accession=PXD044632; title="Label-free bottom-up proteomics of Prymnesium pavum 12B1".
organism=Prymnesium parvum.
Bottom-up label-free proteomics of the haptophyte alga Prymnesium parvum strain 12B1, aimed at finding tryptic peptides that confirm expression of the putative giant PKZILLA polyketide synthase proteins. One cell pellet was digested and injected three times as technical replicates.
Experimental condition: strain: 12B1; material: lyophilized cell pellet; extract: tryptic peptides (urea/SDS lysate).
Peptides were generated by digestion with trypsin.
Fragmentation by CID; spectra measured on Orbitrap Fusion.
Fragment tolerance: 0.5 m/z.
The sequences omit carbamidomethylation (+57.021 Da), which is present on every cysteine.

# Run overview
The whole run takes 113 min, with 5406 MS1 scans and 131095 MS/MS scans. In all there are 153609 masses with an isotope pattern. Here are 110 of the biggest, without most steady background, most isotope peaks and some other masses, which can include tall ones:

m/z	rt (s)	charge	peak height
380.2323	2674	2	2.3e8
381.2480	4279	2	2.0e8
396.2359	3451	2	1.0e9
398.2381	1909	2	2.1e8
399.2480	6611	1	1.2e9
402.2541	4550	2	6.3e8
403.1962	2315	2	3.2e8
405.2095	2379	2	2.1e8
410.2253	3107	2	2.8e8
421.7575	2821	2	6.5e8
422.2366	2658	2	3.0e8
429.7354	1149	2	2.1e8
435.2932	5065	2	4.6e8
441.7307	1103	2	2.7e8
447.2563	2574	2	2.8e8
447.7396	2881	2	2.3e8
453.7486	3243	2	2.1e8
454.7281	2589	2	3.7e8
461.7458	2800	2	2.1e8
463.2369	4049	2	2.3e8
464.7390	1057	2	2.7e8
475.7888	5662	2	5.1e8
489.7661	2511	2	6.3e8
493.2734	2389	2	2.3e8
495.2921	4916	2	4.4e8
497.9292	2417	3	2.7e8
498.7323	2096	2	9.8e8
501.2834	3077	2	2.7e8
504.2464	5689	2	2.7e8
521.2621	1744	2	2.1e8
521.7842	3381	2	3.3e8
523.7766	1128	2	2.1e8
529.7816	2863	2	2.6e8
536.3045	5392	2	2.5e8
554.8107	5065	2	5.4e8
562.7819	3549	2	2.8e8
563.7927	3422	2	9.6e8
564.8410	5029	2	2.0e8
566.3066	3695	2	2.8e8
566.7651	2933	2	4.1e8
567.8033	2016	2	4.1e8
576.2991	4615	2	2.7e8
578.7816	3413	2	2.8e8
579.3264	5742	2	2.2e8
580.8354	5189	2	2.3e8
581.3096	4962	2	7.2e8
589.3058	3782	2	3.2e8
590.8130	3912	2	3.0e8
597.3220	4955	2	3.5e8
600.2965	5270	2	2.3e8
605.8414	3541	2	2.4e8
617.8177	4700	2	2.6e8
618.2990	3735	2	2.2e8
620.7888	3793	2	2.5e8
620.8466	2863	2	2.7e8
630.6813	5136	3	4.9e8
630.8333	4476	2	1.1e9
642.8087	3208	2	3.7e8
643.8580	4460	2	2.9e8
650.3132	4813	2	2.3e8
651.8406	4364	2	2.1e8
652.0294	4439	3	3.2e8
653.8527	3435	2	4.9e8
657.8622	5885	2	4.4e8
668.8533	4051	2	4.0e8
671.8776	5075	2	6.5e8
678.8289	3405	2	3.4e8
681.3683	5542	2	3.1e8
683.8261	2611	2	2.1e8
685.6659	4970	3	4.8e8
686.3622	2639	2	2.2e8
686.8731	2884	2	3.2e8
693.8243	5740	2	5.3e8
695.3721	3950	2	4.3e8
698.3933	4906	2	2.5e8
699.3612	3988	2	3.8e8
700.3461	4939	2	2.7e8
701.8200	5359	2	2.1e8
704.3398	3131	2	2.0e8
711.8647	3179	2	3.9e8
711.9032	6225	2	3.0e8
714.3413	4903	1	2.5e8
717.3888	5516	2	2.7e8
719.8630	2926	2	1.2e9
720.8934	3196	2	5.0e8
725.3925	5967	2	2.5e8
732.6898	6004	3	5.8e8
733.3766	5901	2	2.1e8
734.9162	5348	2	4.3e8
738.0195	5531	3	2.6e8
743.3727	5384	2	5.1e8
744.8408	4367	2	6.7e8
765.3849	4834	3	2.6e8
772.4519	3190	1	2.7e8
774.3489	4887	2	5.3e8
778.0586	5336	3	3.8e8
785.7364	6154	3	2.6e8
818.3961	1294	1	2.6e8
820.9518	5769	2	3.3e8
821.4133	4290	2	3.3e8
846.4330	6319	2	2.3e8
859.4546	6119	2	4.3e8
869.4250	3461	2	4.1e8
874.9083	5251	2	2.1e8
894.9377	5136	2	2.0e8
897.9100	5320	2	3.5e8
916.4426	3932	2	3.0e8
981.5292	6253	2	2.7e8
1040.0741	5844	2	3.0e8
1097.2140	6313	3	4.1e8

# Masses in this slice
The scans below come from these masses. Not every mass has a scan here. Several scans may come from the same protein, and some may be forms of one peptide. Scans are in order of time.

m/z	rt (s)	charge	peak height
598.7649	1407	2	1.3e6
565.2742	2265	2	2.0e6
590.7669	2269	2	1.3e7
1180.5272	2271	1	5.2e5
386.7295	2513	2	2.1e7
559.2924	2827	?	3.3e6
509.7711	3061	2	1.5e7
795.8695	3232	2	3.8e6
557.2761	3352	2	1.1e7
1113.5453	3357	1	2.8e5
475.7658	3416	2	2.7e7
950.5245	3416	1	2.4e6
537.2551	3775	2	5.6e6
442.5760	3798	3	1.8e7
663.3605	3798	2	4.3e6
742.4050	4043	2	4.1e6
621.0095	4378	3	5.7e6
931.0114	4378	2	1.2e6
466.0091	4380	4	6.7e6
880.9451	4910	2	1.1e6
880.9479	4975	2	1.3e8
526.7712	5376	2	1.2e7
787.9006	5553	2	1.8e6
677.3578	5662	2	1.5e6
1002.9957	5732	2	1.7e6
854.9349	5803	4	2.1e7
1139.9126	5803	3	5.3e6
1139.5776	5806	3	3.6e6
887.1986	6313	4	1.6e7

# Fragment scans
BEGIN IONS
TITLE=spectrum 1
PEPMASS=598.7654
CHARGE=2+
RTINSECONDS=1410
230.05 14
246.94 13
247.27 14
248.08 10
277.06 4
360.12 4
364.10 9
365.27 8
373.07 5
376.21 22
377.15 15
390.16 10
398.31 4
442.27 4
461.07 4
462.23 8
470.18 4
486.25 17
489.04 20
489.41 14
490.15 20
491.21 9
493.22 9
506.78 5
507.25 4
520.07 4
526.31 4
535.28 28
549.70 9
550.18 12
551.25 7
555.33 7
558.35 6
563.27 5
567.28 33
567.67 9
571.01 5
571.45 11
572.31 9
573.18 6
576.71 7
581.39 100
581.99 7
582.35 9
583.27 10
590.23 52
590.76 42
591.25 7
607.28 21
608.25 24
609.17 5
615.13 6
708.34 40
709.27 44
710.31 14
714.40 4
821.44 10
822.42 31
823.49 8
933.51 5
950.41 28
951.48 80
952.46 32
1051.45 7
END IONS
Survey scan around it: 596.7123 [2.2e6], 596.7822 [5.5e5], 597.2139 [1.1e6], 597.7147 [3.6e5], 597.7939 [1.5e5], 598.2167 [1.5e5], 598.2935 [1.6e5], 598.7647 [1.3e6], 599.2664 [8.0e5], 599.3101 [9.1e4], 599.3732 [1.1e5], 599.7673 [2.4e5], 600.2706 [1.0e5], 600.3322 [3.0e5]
Suggested sequence: VM[Oxidation]EITGGEGCK - 0.99
Marked peaks: b2 (247.27), y3 (364.10), b3 (376.21), b4 (489.04), y4 (493.22), y5 (550.18), y6 (607.28), y7 (708.34), y8 (821.44), y9-NH3 (933.51), y9 (950.41)

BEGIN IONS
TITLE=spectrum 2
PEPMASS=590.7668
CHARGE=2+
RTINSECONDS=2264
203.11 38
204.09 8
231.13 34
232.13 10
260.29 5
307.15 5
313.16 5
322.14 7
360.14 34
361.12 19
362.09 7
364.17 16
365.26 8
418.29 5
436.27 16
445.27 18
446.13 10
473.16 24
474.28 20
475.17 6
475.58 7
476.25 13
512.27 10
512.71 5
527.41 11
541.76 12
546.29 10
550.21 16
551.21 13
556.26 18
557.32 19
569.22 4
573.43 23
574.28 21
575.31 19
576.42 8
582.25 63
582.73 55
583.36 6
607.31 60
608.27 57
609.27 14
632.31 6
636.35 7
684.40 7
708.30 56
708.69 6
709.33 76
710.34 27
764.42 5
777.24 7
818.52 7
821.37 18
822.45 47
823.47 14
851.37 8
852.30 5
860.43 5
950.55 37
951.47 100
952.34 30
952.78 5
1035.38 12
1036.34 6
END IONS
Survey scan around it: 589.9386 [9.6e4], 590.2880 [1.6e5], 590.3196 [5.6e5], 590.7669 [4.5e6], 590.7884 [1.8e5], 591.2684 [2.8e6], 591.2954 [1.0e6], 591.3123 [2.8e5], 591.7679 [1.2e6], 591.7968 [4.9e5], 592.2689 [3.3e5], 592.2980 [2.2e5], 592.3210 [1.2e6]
Relative to scan 1, the neutral mass is about 16.00 Da lighter. Shared peaks include that scan's y3, y5, y6, y7, y8 and y9. Moved by the same mass: scan 1's b2 to 231.13, b3 to 360.14, b4 to 473.16.
Suggested sequence: VMEITGGEGCK - 0.99
Marked peaks: a2 (203.11), b2 (231.13), y2 (307.15), b3 (360.14), y3 (364.17), a4 (445.27), b4 (473.16), a5 (546.29), y5 (550.21), b5-H2O (556.26), precursor-H2O²⁺ (582.25), precursor-NH3²⁺ (582.73), y6 (607.31), y7 (708.30), y8 (821.37), y9 (950.55)

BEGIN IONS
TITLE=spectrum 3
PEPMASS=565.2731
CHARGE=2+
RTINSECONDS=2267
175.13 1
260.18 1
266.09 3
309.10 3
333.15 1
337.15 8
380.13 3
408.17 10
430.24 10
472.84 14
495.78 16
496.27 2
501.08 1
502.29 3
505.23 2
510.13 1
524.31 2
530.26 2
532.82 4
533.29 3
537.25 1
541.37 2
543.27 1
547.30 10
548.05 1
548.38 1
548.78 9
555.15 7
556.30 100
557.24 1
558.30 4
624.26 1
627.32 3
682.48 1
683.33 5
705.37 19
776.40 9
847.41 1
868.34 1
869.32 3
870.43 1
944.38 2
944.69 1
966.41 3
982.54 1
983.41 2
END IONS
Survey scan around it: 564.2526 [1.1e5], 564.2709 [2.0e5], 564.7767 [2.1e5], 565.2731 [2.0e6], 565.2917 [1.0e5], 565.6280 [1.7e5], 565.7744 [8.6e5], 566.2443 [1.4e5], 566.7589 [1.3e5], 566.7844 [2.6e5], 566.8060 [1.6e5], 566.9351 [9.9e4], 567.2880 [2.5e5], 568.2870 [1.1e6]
Suggested sequence: QGPAAM[Oxidation]QPWK - 0.99
Marked peaks: b3-NH3 (266.09), y2 (333.15), b4-NH3 (337.15), b5-NH3 (408.17), y3 (430.24), y8²⁺ (472.84), y4-NH3 (541.37), b6-NH3 (555.15), precursor-H2O²⁺ (556.30), y4 (558.30), b7-NH3 (683.33), y5 (705.37), y6 (776.40), y8 (944.38), b9-NH3 (966.41)

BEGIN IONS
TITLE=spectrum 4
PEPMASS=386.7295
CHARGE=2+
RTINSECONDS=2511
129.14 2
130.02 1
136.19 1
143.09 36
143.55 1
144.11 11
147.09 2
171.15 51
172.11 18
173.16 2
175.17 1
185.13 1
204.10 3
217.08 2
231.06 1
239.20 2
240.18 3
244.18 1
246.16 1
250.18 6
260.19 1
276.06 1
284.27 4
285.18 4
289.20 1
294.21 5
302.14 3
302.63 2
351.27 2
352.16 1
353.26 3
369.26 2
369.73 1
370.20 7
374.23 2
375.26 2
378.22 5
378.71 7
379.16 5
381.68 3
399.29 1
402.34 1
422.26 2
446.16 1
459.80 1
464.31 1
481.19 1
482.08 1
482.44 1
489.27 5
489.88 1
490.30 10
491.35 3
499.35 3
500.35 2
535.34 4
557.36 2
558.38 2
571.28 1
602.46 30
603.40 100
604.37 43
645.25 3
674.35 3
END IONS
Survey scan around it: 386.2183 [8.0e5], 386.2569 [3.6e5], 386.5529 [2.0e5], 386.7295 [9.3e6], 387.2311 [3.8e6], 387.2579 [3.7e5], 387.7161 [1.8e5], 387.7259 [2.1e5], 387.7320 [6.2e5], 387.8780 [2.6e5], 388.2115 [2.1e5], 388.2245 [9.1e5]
Suggested sequence: AVIDGIGK - 0.55; else VALDNLK - 0.25; else other - 0.20
The fragments do not clearly separate these candidates.
Marked peaks, assuming the first: y1-H2O (129.14), a2 (143.09), y1 (147.09), b2 (171.15), y2 (204.10), b3 (284.27), y5 (489.27), y6 (602.46)

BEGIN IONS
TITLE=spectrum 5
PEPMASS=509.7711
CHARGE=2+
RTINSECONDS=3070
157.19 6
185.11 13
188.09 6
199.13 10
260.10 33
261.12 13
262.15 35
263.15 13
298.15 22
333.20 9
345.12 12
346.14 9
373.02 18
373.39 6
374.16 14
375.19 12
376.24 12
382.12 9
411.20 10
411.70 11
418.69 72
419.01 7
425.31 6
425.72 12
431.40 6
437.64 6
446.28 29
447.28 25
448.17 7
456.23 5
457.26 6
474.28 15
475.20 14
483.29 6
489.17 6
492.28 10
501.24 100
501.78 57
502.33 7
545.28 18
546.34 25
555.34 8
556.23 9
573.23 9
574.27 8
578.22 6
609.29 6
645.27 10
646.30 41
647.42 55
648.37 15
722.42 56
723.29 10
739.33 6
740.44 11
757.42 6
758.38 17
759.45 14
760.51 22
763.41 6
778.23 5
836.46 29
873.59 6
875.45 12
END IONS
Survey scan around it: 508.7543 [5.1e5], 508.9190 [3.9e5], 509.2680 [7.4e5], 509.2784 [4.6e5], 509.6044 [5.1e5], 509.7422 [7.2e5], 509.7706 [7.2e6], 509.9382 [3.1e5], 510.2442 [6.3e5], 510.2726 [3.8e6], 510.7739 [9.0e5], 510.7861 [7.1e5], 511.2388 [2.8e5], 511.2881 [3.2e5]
Suggested sequence: SGDLTVAIDK - 0.99
Marked peaks: b3 (260.10), y2 (262.15), a4 (345.12), b4 (373.02), y3 (375.19), y4 (446.28), b5-H2O (456.23), b5 (474.28), precursor-H2O²⁺ (501.24), y5 (545.28), b6-H2O (555.34), b6 (573.23), y6 (646.30), b8-H2O (739.33), b8 (757.42), y7 (759.45)

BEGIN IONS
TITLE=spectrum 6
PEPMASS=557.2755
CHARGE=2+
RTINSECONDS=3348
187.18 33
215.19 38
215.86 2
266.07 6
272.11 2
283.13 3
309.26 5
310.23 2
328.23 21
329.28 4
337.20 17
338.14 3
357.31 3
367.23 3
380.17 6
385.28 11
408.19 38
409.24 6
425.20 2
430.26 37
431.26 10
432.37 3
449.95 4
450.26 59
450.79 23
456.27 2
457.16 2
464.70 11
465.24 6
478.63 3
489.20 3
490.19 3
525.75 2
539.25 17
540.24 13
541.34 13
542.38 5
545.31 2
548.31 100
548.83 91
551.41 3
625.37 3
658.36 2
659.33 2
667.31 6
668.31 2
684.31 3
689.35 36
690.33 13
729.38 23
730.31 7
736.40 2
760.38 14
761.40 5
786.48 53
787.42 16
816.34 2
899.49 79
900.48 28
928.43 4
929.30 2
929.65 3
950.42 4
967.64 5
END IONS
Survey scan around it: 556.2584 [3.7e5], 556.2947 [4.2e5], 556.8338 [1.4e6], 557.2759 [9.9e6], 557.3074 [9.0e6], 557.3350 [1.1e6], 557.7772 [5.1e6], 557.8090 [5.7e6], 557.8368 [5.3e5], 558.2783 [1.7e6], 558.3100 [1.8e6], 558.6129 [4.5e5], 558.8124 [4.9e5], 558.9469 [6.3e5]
Compared with scan 3, this peptide measures about 16.00 Da lighter. The peaks in common include that scan's y3. Moved by the same mass, divided by the ion's charge: scan 3's y5 to 689.35, y6 to 760.38, y8 to 928.43, y8²⁺ to 464.70.
Suggested sequence: QGPAAMQPWK - 0.99
Marked peaks: b3-NH3 (266.07), b3 (283.13), b4-NH3 (337.20), b5-NH3 (408.19), b5-NH3+i (409.24), b5 (425.20), y3 (430.26), y3+i (431.26), y8²⁺ (464.70), b6-NH3 (539.25), precursor-H2O²⁺ (548.31), b7-NH3 (667.31), b7-NH3+i (668.31), b7 (684.31), y5 (689.35), y5+i (690.33), y6 (760.38), y6+i (761.40), y8 (928.43), y8+i (929.30), b9-NH3 (950.42)

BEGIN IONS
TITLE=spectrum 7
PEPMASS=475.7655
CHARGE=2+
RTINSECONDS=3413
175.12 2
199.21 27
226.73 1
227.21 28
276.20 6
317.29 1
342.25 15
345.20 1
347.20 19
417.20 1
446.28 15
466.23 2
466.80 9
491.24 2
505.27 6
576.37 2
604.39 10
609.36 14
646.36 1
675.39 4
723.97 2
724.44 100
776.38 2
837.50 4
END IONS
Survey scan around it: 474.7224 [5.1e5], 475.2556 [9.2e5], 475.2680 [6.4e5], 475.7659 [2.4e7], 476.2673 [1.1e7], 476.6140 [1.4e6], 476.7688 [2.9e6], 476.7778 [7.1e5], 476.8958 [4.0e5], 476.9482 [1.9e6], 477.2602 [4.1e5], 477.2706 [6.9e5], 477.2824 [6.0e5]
Suggested sequence: LLDYVATR - 0.99
Marked peaks: y1 (175.12), a2 (199.21), b2 (227.21), y2 (276.20), b3 (342.25), y3 (347.20), y4 (446.28), precursor-H2O²⁺ (466.80), b4 (505.27), b5 (604.39), y5 (609.36), b6 (675.39), y6 (724.44), b7 (776.38), y7 (837.50)

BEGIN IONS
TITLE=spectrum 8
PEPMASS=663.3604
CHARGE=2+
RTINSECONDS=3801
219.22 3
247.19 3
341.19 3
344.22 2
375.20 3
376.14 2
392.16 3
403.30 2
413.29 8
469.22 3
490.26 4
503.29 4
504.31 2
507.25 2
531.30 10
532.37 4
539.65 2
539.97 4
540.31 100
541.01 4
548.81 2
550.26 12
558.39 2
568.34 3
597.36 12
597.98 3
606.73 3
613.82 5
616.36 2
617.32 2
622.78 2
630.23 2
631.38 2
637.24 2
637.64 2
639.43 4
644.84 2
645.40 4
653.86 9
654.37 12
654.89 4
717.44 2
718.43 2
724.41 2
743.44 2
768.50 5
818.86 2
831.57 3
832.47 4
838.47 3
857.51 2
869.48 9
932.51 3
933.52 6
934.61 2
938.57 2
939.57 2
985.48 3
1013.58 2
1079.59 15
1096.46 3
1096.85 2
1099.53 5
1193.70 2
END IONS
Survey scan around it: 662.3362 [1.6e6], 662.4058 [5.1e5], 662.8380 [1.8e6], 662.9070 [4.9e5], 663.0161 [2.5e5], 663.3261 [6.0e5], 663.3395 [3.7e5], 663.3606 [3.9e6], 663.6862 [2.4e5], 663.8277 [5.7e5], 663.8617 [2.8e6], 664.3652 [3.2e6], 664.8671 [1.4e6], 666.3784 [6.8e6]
Suggested sequence: VFPLTEAVQGHK - 0.99
Marked peaks: a2 (219.22), b2 (247.19), y3 (341.19), b3 (344.22), y4 (469.22), y10-H2O²⁺ (531.30), b5-H2O or y10²⁺ (540.31), y5-H2O (550.26), b5 (558.39), y5 (568.34), y11²⁺ (613.82), y6 (639.43), precursor-H2O²⁺ (654.37), y7 (768.50), b8 (857.51), y8 (869.48), b9 (985.48), y10 (1079.59)

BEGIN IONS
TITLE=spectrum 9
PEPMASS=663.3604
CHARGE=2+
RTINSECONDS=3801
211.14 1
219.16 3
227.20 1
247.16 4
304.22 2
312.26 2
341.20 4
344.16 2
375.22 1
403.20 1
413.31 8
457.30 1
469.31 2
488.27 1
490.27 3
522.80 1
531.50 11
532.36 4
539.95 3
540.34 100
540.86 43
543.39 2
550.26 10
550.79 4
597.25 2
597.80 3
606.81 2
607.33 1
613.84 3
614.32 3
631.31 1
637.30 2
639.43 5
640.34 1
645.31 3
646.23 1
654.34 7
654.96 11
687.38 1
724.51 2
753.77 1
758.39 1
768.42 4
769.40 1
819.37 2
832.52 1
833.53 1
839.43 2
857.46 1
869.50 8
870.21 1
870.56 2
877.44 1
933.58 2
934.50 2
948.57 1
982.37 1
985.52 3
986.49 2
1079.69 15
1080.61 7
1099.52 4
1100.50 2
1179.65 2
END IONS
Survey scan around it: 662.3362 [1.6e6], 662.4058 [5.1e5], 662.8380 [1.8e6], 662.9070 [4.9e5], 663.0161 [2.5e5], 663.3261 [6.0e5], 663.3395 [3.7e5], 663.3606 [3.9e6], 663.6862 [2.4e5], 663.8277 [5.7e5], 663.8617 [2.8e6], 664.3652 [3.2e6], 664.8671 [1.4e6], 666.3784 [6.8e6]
The same precursor as scan 8 and at about the same time. Shared peaks include that scan's b9, y3, y4, y6, y7, y8, y10 and y11²⁺.
Suggested sequence: VFPLTEAVQGHK - 0.99
Marked peaks: a2 (219.16), b2 (247.16), y3 (341.20), y4 (469.31), y10-H2O²⁺ (531.50), b5-H2O or y10²⁺ (540.34), y5-H2O (550.26), y11²⁺ (613.84), y6 (639.43), y6+i (640.34), precursor-H2O²⁺ (654.34), y7 (768.42), y7+i (769.40), y8 (869.50), b9 (985.52), b9+i (986.49), y10 (1079.69), y10+i (1080.61)

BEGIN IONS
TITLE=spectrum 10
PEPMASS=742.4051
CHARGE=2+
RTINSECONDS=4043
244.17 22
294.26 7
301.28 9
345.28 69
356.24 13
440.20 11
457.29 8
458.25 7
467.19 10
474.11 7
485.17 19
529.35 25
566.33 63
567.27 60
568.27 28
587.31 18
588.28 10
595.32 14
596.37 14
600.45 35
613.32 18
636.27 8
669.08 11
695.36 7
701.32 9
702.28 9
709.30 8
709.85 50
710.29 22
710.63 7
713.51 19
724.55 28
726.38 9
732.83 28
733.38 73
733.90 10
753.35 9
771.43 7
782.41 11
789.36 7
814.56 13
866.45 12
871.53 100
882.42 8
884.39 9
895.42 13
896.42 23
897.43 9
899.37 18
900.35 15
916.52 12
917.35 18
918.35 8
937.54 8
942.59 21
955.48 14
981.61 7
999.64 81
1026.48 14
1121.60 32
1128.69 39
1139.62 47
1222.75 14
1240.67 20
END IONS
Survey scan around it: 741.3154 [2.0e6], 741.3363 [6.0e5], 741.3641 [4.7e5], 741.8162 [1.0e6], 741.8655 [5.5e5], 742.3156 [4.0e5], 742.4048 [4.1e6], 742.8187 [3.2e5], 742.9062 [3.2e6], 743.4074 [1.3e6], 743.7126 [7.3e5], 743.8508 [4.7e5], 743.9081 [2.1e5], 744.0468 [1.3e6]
Suggested sequence: IGGQEGAGTIAAITPK - 0.99
Marked peaks: y2 (244.17), y3 (345.28), b4 (356.24), a5 (457.29), b5-H2O (467.19), b5 (485.17), y5 (529.35), b7-H2O (595.32), b7-NH3 (596.37), y6 (600.45), b7 (613.32), y7-H2O (695.36), y7 (713.51), precursor-H2O²⁺ (733.38), b9-H2O (753.35), b9 (771.43), y8 (814.56), b10-H2O (866.45), y9 (871.53), b10 (884.39), b11-H2O (937.54), y10 (942.59), b11 (955.48), y11-H2O (981.61), y11 (999.64), b12 (1026.48), b13-H2O (1121.60), y12 (1128.69), b13 (1139.62), b14-H2O (1222.75), b14 (1240.67)

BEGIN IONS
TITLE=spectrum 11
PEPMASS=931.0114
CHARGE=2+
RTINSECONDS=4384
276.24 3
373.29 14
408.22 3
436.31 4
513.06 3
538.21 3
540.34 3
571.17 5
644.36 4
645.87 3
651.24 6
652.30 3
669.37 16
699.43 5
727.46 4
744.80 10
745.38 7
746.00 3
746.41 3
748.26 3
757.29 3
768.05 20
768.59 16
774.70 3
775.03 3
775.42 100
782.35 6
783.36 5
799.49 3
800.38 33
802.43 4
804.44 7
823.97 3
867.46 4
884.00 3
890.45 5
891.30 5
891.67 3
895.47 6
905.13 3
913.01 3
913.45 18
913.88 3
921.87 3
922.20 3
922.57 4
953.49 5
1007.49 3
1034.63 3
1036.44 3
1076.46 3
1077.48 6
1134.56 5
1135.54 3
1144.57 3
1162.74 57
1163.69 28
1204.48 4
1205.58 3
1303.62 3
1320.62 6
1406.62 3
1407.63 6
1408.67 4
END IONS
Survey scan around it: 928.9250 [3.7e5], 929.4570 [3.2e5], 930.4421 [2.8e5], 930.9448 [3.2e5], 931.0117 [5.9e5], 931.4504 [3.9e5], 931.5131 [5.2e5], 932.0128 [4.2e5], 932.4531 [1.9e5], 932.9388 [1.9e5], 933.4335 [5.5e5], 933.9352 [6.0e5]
Suggested sequence: YYPFKPPIKPESPLGK - 0.90
Marked peaks: b4 (571.17), b5 (699.43), y7 (727.46), y14²⁺ (768.05), b9 (1134.56), b9+i (1135.54), y11-H2O (1144.57), y11 (1162.74), y11+i (1163.69)

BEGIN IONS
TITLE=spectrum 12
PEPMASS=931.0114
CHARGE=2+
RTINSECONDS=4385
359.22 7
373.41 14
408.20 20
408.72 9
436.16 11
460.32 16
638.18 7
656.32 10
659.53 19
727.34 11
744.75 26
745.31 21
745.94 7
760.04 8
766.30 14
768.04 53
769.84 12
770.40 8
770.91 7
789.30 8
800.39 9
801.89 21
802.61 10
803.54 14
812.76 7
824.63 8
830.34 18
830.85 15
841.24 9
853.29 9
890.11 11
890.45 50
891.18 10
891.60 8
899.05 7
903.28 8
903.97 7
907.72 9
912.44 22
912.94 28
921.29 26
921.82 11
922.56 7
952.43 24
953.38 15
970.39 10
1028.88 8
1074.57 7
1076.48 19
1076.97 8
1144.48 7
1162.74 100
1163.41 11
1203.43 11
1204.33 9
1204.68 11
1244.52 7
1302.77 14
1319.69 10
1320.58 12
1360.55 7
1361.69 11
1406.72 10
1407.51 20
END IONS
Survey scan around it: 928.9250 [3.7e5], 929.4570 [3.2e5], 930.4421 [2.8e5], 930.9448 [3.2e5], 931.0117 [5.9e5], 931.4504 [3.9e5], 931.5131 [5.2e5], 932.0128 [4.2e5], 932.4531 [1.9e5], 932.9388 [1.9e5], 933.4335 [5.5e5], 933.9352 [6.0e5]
Same precursor as scan 11 and at about the same time. Shared peaks include that scan's y7, y11 and y14²⁺.
Suggested sequence: YYPFKPPIKPESPLGK - 0.90
Marked peaks: y7 (727.34), y14²⁺ (768.04), precursor-H2O²⁺ (921.82), y11-H2O (1144.48), y11 (1162.74), b11 (1360.55)

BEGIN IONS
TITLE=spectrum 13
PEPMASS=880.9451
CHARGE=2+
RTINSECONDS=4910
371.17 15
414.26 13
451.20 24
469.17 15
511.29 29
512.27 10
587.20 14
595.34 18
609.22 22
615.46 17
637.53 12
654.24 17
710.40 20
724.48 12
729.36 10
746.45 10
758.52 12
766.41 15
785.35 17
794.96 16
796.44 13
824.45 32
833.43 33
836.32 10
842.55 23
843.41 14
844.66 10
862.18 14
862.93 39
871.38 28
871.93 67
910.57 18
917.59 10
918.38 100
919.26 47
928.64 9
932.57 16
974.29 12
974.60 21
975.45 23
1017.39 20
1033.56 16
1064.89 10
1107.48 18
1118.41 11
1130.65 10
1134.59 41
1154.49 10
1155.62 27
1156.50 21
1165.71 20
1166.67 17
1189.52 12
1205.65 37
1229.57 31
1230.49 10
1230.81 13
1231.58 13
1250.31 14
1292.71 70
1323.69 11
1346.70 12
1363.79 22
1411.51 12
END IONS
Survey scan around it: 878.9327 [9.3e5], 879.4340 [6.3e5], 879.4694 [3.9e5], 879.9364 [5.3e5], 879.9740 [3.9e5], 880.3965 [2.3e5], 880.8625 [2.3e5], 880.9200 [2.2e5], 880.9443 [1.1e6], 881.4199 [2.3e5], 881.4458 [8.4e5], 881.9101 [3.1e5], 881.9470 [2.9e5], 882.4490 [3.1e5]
Suggested sequence: ATGPAASATTVSDELLEK - 0.99
Marked peaks: b6-H2O (451.20), b6 (469.17), b8-H2O (609.22), b9-H2O (710.40), y6-NH3 (729.36), y6 (746.45), y15²⁺ (766.41), y16²⁺ (794.96), y7 (833.43), precursor-H2O²⁺ (871.93), b11-H2O (910.57), y8 (932.57), y9 (1033.56), b13 (1130.65), y10 (1134.59), y11 (1205.65), a14 (1231.58), y12 (1292.71), y13-NH3 (1346.70), y13 (1363.79)

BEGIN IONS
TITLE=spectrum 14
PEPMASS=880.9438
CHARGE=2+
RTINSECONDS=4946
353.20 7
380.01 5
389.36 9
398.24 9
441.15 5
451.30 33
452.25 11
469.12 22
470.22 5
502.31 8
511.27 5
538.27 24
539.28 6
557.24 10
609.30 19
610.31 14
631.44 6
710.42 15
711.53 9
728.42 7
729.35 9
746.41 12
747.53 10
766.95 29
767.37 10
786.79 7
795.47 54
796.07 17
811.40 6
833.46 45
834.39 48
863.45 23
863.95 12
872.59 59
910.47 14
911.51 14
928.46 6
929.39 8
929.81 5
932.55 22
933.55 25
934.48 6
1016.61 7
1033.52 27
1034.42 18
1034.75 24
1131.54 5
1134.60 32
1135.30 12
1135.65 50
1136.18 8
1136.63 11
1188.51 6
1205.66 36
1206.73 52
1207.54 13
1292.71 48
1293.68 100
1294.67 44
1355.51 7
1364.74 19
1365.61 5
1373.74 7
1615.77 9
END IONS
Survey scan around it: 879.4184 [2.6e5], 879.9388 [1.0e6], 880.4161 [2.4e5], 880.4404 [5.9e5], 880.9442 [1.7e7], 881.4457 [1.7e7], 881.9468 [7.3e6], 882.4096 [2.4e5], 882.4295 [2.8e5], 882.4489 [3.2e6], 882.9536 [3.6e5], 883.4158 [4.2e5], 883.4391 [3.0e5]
The same precursor as scan 13. The peaks in common include scan 13's b6, y6, y7, y8, y9, y10, y11 and y12.
Suggested sequence: ATGPAASATTVSDELLEK - 0.99
Marked peaks: y3 (389.36), b5 (398.24), a6 (441.15), b6-H2O (451.30), b6-H2O+i (452.25), b6 (469.12), b6+i (470.22), y4 (502.31), b7-H2O (538.27), b8-H2O (609.30), y5 (631.44), b9-H2O (710.42), b9-H2O+i (711.53), y6-NH3 (729.35), y6 (746.41), b10-H2O (811.40), y7 (833.46), b11-H2O (910.47), b11 (928.46), y8 (932.55), y9-NH3 (1016.61), y9 (1033.52), y9+i (1034.42), y10 (1134.60), y11-NH3 (1188.51), y11 (1205.66), y12 (1292.71)

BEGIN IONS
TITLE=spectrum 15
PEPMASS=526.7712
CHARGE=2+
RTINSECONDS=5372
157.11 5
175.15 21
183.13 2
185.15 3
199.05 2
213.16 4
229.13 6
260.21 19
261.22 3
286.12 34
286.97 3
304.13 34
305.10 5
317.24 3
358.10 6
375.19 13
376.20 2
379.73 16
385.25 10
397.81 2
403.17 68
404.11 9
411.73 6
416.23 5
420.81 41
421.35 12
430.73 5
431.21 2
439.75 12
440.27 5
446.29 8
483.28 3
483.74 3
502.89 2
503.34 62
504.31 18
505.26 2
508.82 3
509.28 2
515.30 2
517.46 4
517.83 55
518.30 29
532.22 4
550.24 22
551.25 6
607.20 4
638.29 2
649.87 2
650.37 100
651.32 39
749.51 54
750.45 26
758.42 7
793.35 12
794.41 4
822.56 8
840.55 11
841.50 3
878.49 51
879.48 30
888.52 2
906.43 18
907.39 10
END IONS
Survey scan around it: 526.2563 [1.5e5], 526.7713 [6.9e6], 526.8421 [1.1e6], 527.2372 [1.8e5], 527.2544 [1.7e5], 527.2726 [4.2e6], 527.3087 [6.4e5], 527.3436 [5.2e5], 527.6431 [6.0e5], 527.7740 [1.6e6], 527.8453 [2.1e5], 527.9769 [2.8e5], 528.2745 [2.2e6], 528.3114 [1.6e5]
Suggested sequence: SSEVFGWIK - 0.99
Marked peaks: b2-H2O (157.11), b2 (175.15), y2 (260.21), b3-H2O (286.12), b3 (304.13), y6²⁺ or a4 (375.19), b4-H2O (385.25), b4 (403.17), b4+i (404.11), y7²⁺ (439.75), y3 (446.29), y8²⁺ (483.28), y4 (503.34), y4+i (504.31), precursor-H2O²⁺ (517.83), b5-H2O (532.22), b5 (550.24), b5+i (551.25), b6 (607.20), y5 (650.37), y5+i (651.32), y6 (749.51), y6+i (750.45), b7 (793.35), b7+i (794.41), y7 (878.49), y7+i (879.48), b8-H2O (888.52), b8 (906.43), b8+i (907.39)

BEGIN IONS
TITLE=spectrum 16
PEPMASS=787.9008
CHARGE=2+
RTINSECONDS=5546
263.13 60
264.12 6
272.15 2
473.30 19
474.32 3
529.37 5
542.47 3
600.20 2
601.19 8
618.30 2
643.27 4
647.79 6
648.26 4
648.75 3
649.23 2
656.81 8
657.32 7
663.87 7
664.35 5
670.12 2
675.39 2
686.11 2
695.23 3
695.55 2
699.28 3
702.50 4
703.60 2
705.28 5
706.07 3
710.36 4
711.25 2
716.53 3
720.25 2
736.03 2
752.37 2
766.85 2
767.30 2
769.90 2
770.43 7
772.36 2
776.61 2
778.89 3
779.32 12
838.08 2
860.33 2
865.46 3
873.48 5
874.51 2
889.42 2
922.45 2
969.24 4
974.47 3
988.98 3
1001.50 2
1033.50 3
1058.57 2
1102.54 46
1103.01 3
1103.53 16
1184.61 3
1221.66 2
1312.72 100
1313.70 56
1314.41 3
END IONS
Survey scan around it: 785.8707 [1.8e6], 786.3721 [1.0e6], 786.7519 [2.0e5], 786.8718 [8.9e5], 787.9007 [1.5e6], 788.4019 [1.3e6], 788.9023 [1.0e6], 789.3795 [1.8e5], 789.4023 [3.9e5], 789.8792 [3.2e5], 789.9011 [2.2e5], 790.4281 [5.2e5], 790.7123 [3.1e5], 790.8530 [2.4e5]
Suggested sequence: KGPAMGPAYTQPLPF - 0.99
Marked peaks: y2 (263.13), y4 (473.30), y4+i (474.32), y5 (601.19), y6 (702.50), y6+i (703.60), b8 (710.36), b8+i (711.25), precursor-H2O²⁺ (778.89), y7 (865.46), b9 (873.48), b9+i (874.51), b10 (974.47), y9 (1033.50), b11 (1102.54), b13 (1312.72), b13+i (1313.70)

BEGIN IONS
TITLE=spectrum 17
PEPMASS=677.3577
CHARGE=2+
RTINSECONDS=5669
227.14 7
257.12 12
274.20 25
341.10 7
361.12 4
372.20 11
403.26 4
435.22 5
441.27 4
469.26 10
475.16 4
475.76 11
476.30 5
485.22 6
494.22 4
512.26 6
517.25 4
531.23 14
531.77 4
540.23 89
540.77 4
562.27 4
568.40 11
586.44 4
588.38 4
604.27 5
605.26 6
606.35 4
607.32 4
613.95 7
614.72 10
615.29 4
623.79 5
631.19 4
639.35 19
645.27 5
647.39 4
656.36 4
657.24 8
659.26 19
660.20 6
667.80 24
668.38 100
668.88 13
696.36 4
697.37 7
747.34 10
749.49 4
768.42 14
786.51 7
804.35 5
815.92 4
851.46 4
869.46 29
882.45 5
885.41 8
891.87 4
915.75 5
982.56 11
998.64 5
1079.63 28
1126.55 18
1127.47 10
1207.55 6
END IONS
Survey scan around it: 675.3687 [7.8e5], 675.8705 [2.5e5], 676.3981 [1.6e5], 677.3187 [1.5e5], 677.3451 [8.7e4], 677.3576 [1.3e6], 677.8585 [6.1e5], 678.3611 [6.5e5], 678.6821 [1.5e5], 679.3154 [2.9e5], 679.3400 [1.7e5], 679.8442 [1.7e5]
Compared with scan 8, this peptide measures about 27.99 Da heavier. The peaks in common include that scan's y3, y4, y6, y7, y8, y10 and y11²⁺. Moved by the same mass: scan 8's b3 to 372.20, b5 to 586.44, b8 to 885.41.
Suggested sequence: [Formyl]-VFPLTEAVQGHK - 0.90
Marked peaks: b2-H2O (257.12), y3 (341.10), b3 (372.20), y8²⁺ (435.22), y4 (469.26), b4 (485.22), y10²⁺ (540.23), y5 or b5-H2O (568.40), b5 (586.44), y11²⁺ (613.95), y6 (639.35), precursor-H2O²⁺ (668.38), b6-H2O (697.37), y7 (768.42), b7 (786.51), y8-H2O (851.46), y8 (869.46), b8 (885.41), y9 (982.56), y10 (1079.63), b11 (1207.55)

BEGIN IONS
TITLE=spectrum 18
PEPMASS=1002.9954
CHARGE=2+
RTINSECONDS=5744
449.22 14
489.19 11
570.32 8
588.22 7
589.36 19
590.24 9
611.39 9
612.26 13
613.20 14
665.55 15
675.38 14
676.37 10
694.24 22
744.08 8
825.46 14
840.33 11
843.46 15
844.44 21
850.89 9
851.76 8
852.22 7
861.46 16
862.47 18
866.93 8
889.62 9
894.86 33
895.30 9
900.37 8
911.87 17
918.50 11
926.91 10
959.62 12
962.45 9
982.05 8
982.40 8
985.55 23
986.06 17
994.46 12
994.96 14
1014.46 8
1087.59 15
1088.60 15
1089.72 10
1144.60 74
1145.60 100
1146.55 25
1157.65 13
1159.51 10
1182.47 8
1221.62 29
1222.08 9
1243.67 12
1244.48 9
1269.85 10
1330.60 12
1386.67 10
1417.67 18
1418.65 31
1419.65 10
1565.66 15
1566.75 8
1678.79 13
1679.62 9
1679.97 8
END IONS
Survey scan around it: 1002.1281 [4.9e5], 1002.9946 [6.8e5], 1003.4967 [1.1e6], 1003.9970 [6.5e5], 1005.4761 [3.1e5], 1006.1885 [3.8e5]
Suggested sequence: EVLVM[Oxidation]SSVGPWESVGGDIK - 0.90
Marked peaks: y5 (489.19), b6 or y7 (675.38), b8-H2O (843.46), b8 (861.46), b9-H2O (900.37), b9 (918.50), y10 (1087.59), y11 (1144.60), y12 (1243.67), y12+i (1244.48), y13 or b12 (1330.60), y14 or b13 (1417.67)

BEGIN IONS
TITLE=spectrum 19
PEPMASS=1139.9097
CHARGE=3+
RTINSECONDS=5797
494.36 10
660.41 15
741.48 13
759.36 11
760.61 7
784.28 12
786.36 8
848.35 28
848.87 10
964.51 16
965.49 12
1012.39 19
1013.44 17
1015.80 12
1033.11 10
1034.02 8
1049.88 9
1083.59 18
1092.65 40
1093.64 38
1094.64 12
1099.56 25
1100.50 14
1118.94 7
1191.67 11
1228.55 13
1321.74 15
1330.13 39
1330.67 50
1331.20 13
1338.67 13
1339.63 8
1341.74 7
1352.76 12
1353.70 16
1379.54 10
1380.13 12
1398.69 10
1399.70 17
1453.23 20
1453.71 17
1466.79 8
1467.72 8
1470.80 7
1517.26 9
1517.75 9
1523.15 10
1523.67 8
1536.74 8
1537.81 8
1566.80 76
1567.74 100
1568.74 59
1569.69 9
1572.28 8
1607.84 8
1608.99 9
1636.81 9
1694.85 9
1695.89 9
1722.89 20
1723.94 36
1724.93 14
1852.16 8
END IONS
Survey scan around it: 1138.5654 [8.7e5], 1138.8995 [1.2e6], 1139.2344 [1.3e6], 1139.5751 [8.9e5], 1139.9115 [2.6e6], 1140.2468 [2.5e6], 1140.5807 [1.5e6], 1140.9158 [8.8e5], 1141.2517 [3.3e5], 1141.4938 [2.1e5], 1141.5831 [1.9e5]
Suggested sequence: AVTLQFVPQ[Deamidated]RPDIAADKPAGLESPEYEAFEK - 0.75; else other - 0.25
Marked peaks: y4 (494.36), b6 (660.41), b7-H2O (741.48), b7 (759.36), b14-H2O²⁺ (760.61), y6 (786.36), y15²⁺ (848.35), y8 (1012.39), y19²⁺ (1033.11), y28³⁺ (1049.88), y29³⁺ (1083.59), y9 (1099.56), y9+i (1100.50), y10 (1228.55), y24²⁺ (1330.13), y11 (1341.74), b12 (1353.70), y25²⁺ (1380.13), y12 (1398.69), y26²⁺ (1453.23), b13 (1466.79), b13+i (1467.72), y27²⁺ (1517.26), y14 (1566.80), b29²⁺ (1572.28), b15 (1608.99), b30²⁺ (1636.81), y15 (1694.85), y15+i (1695.89), b16 (1723.94), b16+i (1724.93), b17 (1852.16)

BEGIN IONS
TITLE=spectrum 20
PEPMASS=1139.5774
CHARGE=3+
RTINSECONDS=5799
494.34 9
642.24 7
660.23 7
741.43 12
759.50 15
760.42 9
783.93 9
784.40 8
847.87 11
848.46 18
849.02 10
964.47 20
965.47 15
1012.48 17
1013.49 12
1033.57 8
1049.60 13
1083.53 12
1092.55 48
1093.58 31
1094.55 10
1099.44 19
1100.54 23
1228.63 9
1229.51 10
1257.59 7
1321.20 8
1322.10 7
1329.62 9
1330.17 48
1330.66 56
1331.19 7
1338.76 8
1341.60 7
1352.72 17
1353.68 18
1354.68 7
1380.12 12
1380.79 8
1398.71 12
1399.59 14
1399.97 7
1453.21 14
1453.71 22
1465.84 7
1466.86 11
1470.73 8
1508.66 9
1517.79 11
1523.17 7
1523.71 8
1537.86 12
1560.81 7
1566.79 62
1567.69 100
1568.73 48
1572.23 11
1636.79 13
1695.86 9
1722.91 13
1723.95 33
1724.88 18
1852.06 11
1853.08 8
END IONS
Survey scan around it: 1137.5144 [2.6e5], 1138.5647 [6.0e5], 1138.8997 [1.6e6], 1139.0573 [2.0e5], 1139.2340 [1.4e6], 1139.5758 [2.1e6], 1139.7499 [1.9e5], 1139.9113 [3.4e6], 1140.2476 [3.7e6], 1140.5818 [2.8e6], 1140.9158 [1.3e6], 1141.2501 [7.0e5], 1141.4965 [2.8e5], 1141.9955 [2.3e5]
Suggested sequence: AVTLQFVPQRPDIAADKPAGLESPEYEAFEK - 0.90
Marked peaks: y4 (494.34), b6-H2O (642.24), b6 (660.23), b7-H2O (741.43), b7 (759.50), b7+i (760.42), y14²⁺ (783.93), y15²⁺ (847.87), y8 (1012.48), y8+i (1013.49), y28³⁺ (1049.60), y9 (1099.44), y10 (1228.63), y24²⁺ (1329.62), y11 (1341.60), b12 (1352.72), b12+i (1353.68), y12 (1398.71), y26²⁺ or b27-H2O²⁺ (1453.21), b13 (1465.84), y14 (1566.79), b16 (1722.91)

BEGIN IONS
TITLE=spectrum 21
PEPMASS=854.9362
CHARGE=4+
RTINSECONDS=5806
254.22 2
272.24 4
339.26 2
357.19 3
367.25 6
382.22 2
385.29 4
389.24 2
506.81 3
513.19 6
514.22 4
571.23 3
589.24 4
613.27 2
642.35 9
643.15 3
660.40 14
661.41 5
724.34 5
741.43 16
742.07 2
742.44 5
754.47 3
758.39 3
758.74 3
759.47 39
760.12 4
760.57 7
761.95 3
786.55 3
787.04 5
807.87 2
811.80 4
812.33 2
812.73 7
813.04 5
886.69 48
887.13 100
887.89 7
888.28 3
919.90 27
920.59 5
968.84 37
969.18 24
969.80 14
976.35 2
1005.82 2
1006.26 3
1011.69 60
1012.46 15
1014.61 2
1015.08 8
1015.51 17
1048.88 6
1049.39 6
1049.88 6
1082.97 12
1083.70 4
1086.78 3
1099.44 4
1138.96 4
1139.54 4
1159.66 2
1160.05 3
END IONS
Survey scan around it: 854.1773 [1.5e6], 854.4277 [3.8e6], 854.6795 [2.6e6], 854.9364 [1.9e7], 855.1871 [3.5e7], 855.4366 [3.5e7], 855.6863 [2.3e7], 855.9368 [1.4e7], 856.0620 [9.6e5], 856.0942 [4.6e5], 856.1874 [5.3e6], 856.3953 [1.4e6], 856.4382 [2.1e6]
The same neutral mass as scan 20, in a different charge state and at about the same time. Recurring here: scan 20's b6, b7 and y9.
Suggested sequence: AVTLQFVPQRPDIAADKPAGLESPEYEAFEK - 0.90
Marked peaks: b3-H2O (254.22), b3 (272.24), b4-H2O (367.25), b4 (385.29), b5 (513.19), b6-H2O (642.35), b6-H2O+i (643.15), b6 (660.40), b6+i (661.41), b7-H2O (741.43), b7 (759.47), y24³⁺ (887.13), y25³⁺ (919.90), y26³⁺ (968.84), y27³⁺ (1011.69), y29³⁺ (1082.97), y9 (1099.44), b22²⁺ (1159.66)

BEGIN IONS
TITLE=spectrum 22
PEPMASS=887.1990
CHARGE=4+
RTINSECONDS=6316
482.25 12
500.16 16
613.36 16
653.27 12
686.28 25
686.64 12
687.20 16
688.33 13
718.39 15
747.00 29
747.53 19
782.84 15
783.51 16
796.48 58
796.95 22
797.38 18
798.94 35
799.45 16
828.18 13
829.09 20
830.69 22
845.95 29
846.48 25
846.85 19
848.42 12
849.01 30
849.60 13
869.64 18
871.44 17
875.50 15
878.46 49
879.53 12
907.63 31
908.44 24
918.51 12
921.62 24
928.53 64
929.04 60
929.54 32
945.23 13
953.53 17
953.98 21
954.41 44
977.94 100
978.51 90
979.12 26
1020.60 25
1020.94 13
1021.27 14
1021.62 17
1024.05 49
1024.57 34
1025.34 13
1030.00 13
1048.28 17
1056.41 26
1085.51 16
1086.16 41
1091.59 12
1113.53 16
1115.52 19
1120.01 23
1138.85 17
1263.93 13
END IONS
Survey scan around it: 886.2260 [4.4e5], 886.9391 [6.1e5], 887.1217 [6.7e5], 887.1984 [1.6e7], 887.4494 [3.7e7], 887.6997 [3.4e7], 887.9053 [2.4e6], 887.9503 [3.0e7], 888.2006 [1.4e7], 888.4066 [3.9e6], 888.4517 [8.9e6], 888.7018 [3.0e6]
Suggested sequence: VVVRPGDAIIGDQDGVVCVPAAVAQQVYDNAHGR - 0.90
Marked peaks: b14²⁺ (718.39), b15²⁺ (747.00), b16²⁺ (796.48), y15²⁺ (798.94), b17²⁺ (845.95), b9 (907.63), y17²⁺ (928.53), y18²⁺ (977.94), b10 (1020.60), b20²⁺ (1024.05), y20²⁺ (1056.41), b22-H2O²⁺ (1086.16), y21²⁺ (1113.53), y24²⁺ (1263.93)

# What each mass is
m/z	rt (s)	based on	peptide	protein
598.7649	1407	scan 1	VM[Oxidation]EITGGEGCK	Enoyl reductase (ER) domain-containing protein (A0AB34IGV4)
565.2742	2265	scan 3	QGPAAM[Oxidation]QPWK	Enoyl reductase (ER) domain-containing protein (A0AB34IGV4)
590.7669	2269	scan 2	VMEITGGEGCK	Enoyl reductase (ER) domain-containing protein (A0AB34IGV4)
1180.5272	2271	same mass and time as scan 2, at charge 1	VMEITGGEGCK	Enoyl reductase (ER) domain-containing protein (A0AB34IGV4)
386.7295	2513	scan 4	AVIDGIGK (uncertain)	Enoyl reductase (ER) domain-containing protein (A0AB34IGV4), if the peptide is right
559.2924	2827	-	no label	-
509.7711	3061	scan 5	SGDLTVAIDK	Enoyl reductase (ER) domain-containing protein (A0AB34IGV4)
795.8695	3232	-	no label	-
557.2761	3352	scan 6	QGPAAMQPWK	Enoyl reductase (ER) domain-containing protein (A0AB34IGV4)
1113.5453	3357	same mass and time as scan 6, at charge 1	QGPAAMQPWK	Enoyl reductase (ER) domain-containing protein (A0AB34IGV4)
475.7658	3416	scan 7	LLDYVATR	Enoyl reductase (ER) domain-containing protein (A0AB34IGV4)
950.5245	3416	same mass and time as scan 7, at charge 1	LLDYVATR	Enoyl reductase (ER) domain-containing protein (A0AB34IGV4)
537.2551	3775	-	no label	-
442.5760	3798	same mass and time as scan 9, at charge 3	VFPLTEAVQGHK	Enoyl reductase (ER) domain-containing protein (A0AB34IGV4)
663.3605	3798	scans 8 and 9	VFPLTEAVQGHK	Enoyl reductase (ER) domain-containing protein (A0AB34IGV4)
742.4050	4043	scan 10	IGGQEGAGTIAAITPK	Enoyl reductase (ER) domain-containing protein (A0AB34IGV4)
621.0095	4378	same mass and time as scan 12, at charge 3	YYPFKPPIKPESPLGK	Enoyl reductase (ER) domain-containing protein (A0AB34IGV4)
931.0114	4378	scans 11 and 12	YYPFKPPIKPESPLGK	Enoyl reductase (ER) domain-containing protein (A0AB34IGV4)
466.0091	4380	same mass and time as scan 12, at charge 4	YYPFKPPIKPESPLGK	Enoyl reductase (ER) domain-containing protein (A0AB34IGV4)
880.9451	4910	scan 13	ATGPAASATTVSDELLEK	Enoyl reductase (ER) domain-containing protein (A0AB34IGV4)
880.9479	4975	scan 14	ATGPAASATTVSDELLEK	Enoyl reductase (ER) domain-containing protein (A0AB34IGV4)
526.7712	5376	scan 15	SSEVFGWIK	Enoyl reductase (ER) domain-containing protein (A0AB34IGV4)
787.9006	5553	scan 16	KGPAMGPAYTQPLPF	Enoyl reductase (ER) domain-containing protein (A0AB34IGV4)
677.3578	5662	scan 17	[Formyl]-VFPLTEAVQGHK	Enoyl reductase (ER) domain-containing protein (A0AB34IGV4)
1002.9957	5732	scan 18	EVLVM[Oxidation]SSVGPWESVGGDIK	Enoyl reductase (ER) domain-containing protein (A0AB34IGV4)
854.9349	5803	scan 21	AVTLQFVPQRPDIAADKPAGLESPEYEAFEK	Enoyl reductase (ER) domain-containing protein (A0AB34IGV4)
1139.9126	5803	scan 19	AVTLQFVPQ[Deamidated]RPDIAADKPAGLESPEYEAFEK (uncertain)	Enoyl reductase (ER) domain-containing protein (A0AB34IGV4), if the peptide is right
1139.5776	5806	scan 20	AVTLQFVPQRPDIAADKPAGLESPEYEAFEK	Enoyl reductase (ER) domain-containing protein (A0AB34IGV4)
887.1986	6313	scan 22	VVVRPGDAIIGDQDGVVCVPAAVAQQVYDNAHGR	Enoyl reductase (ER) domain-containing protein (A0AB34IGV4)

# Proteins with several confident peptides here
- Scans 1, 2, 3, 5, 6, 7, 8, 9, 10, 11, 12, 13, 14, 15, 16, 17, 18, 20, 21 and 22: 13 peptides of Enoyl reductase (ER) domain-containing protein (AB1Y20_014474, A0AB34IGV4). These scans cover residues 24-41, 80-110, 115-133, 173-182, 192-225, 246-261, 343-373, 511-521, 575-582 and 589-619 of its 634 residues. Scans 4 and 19 may belong here too.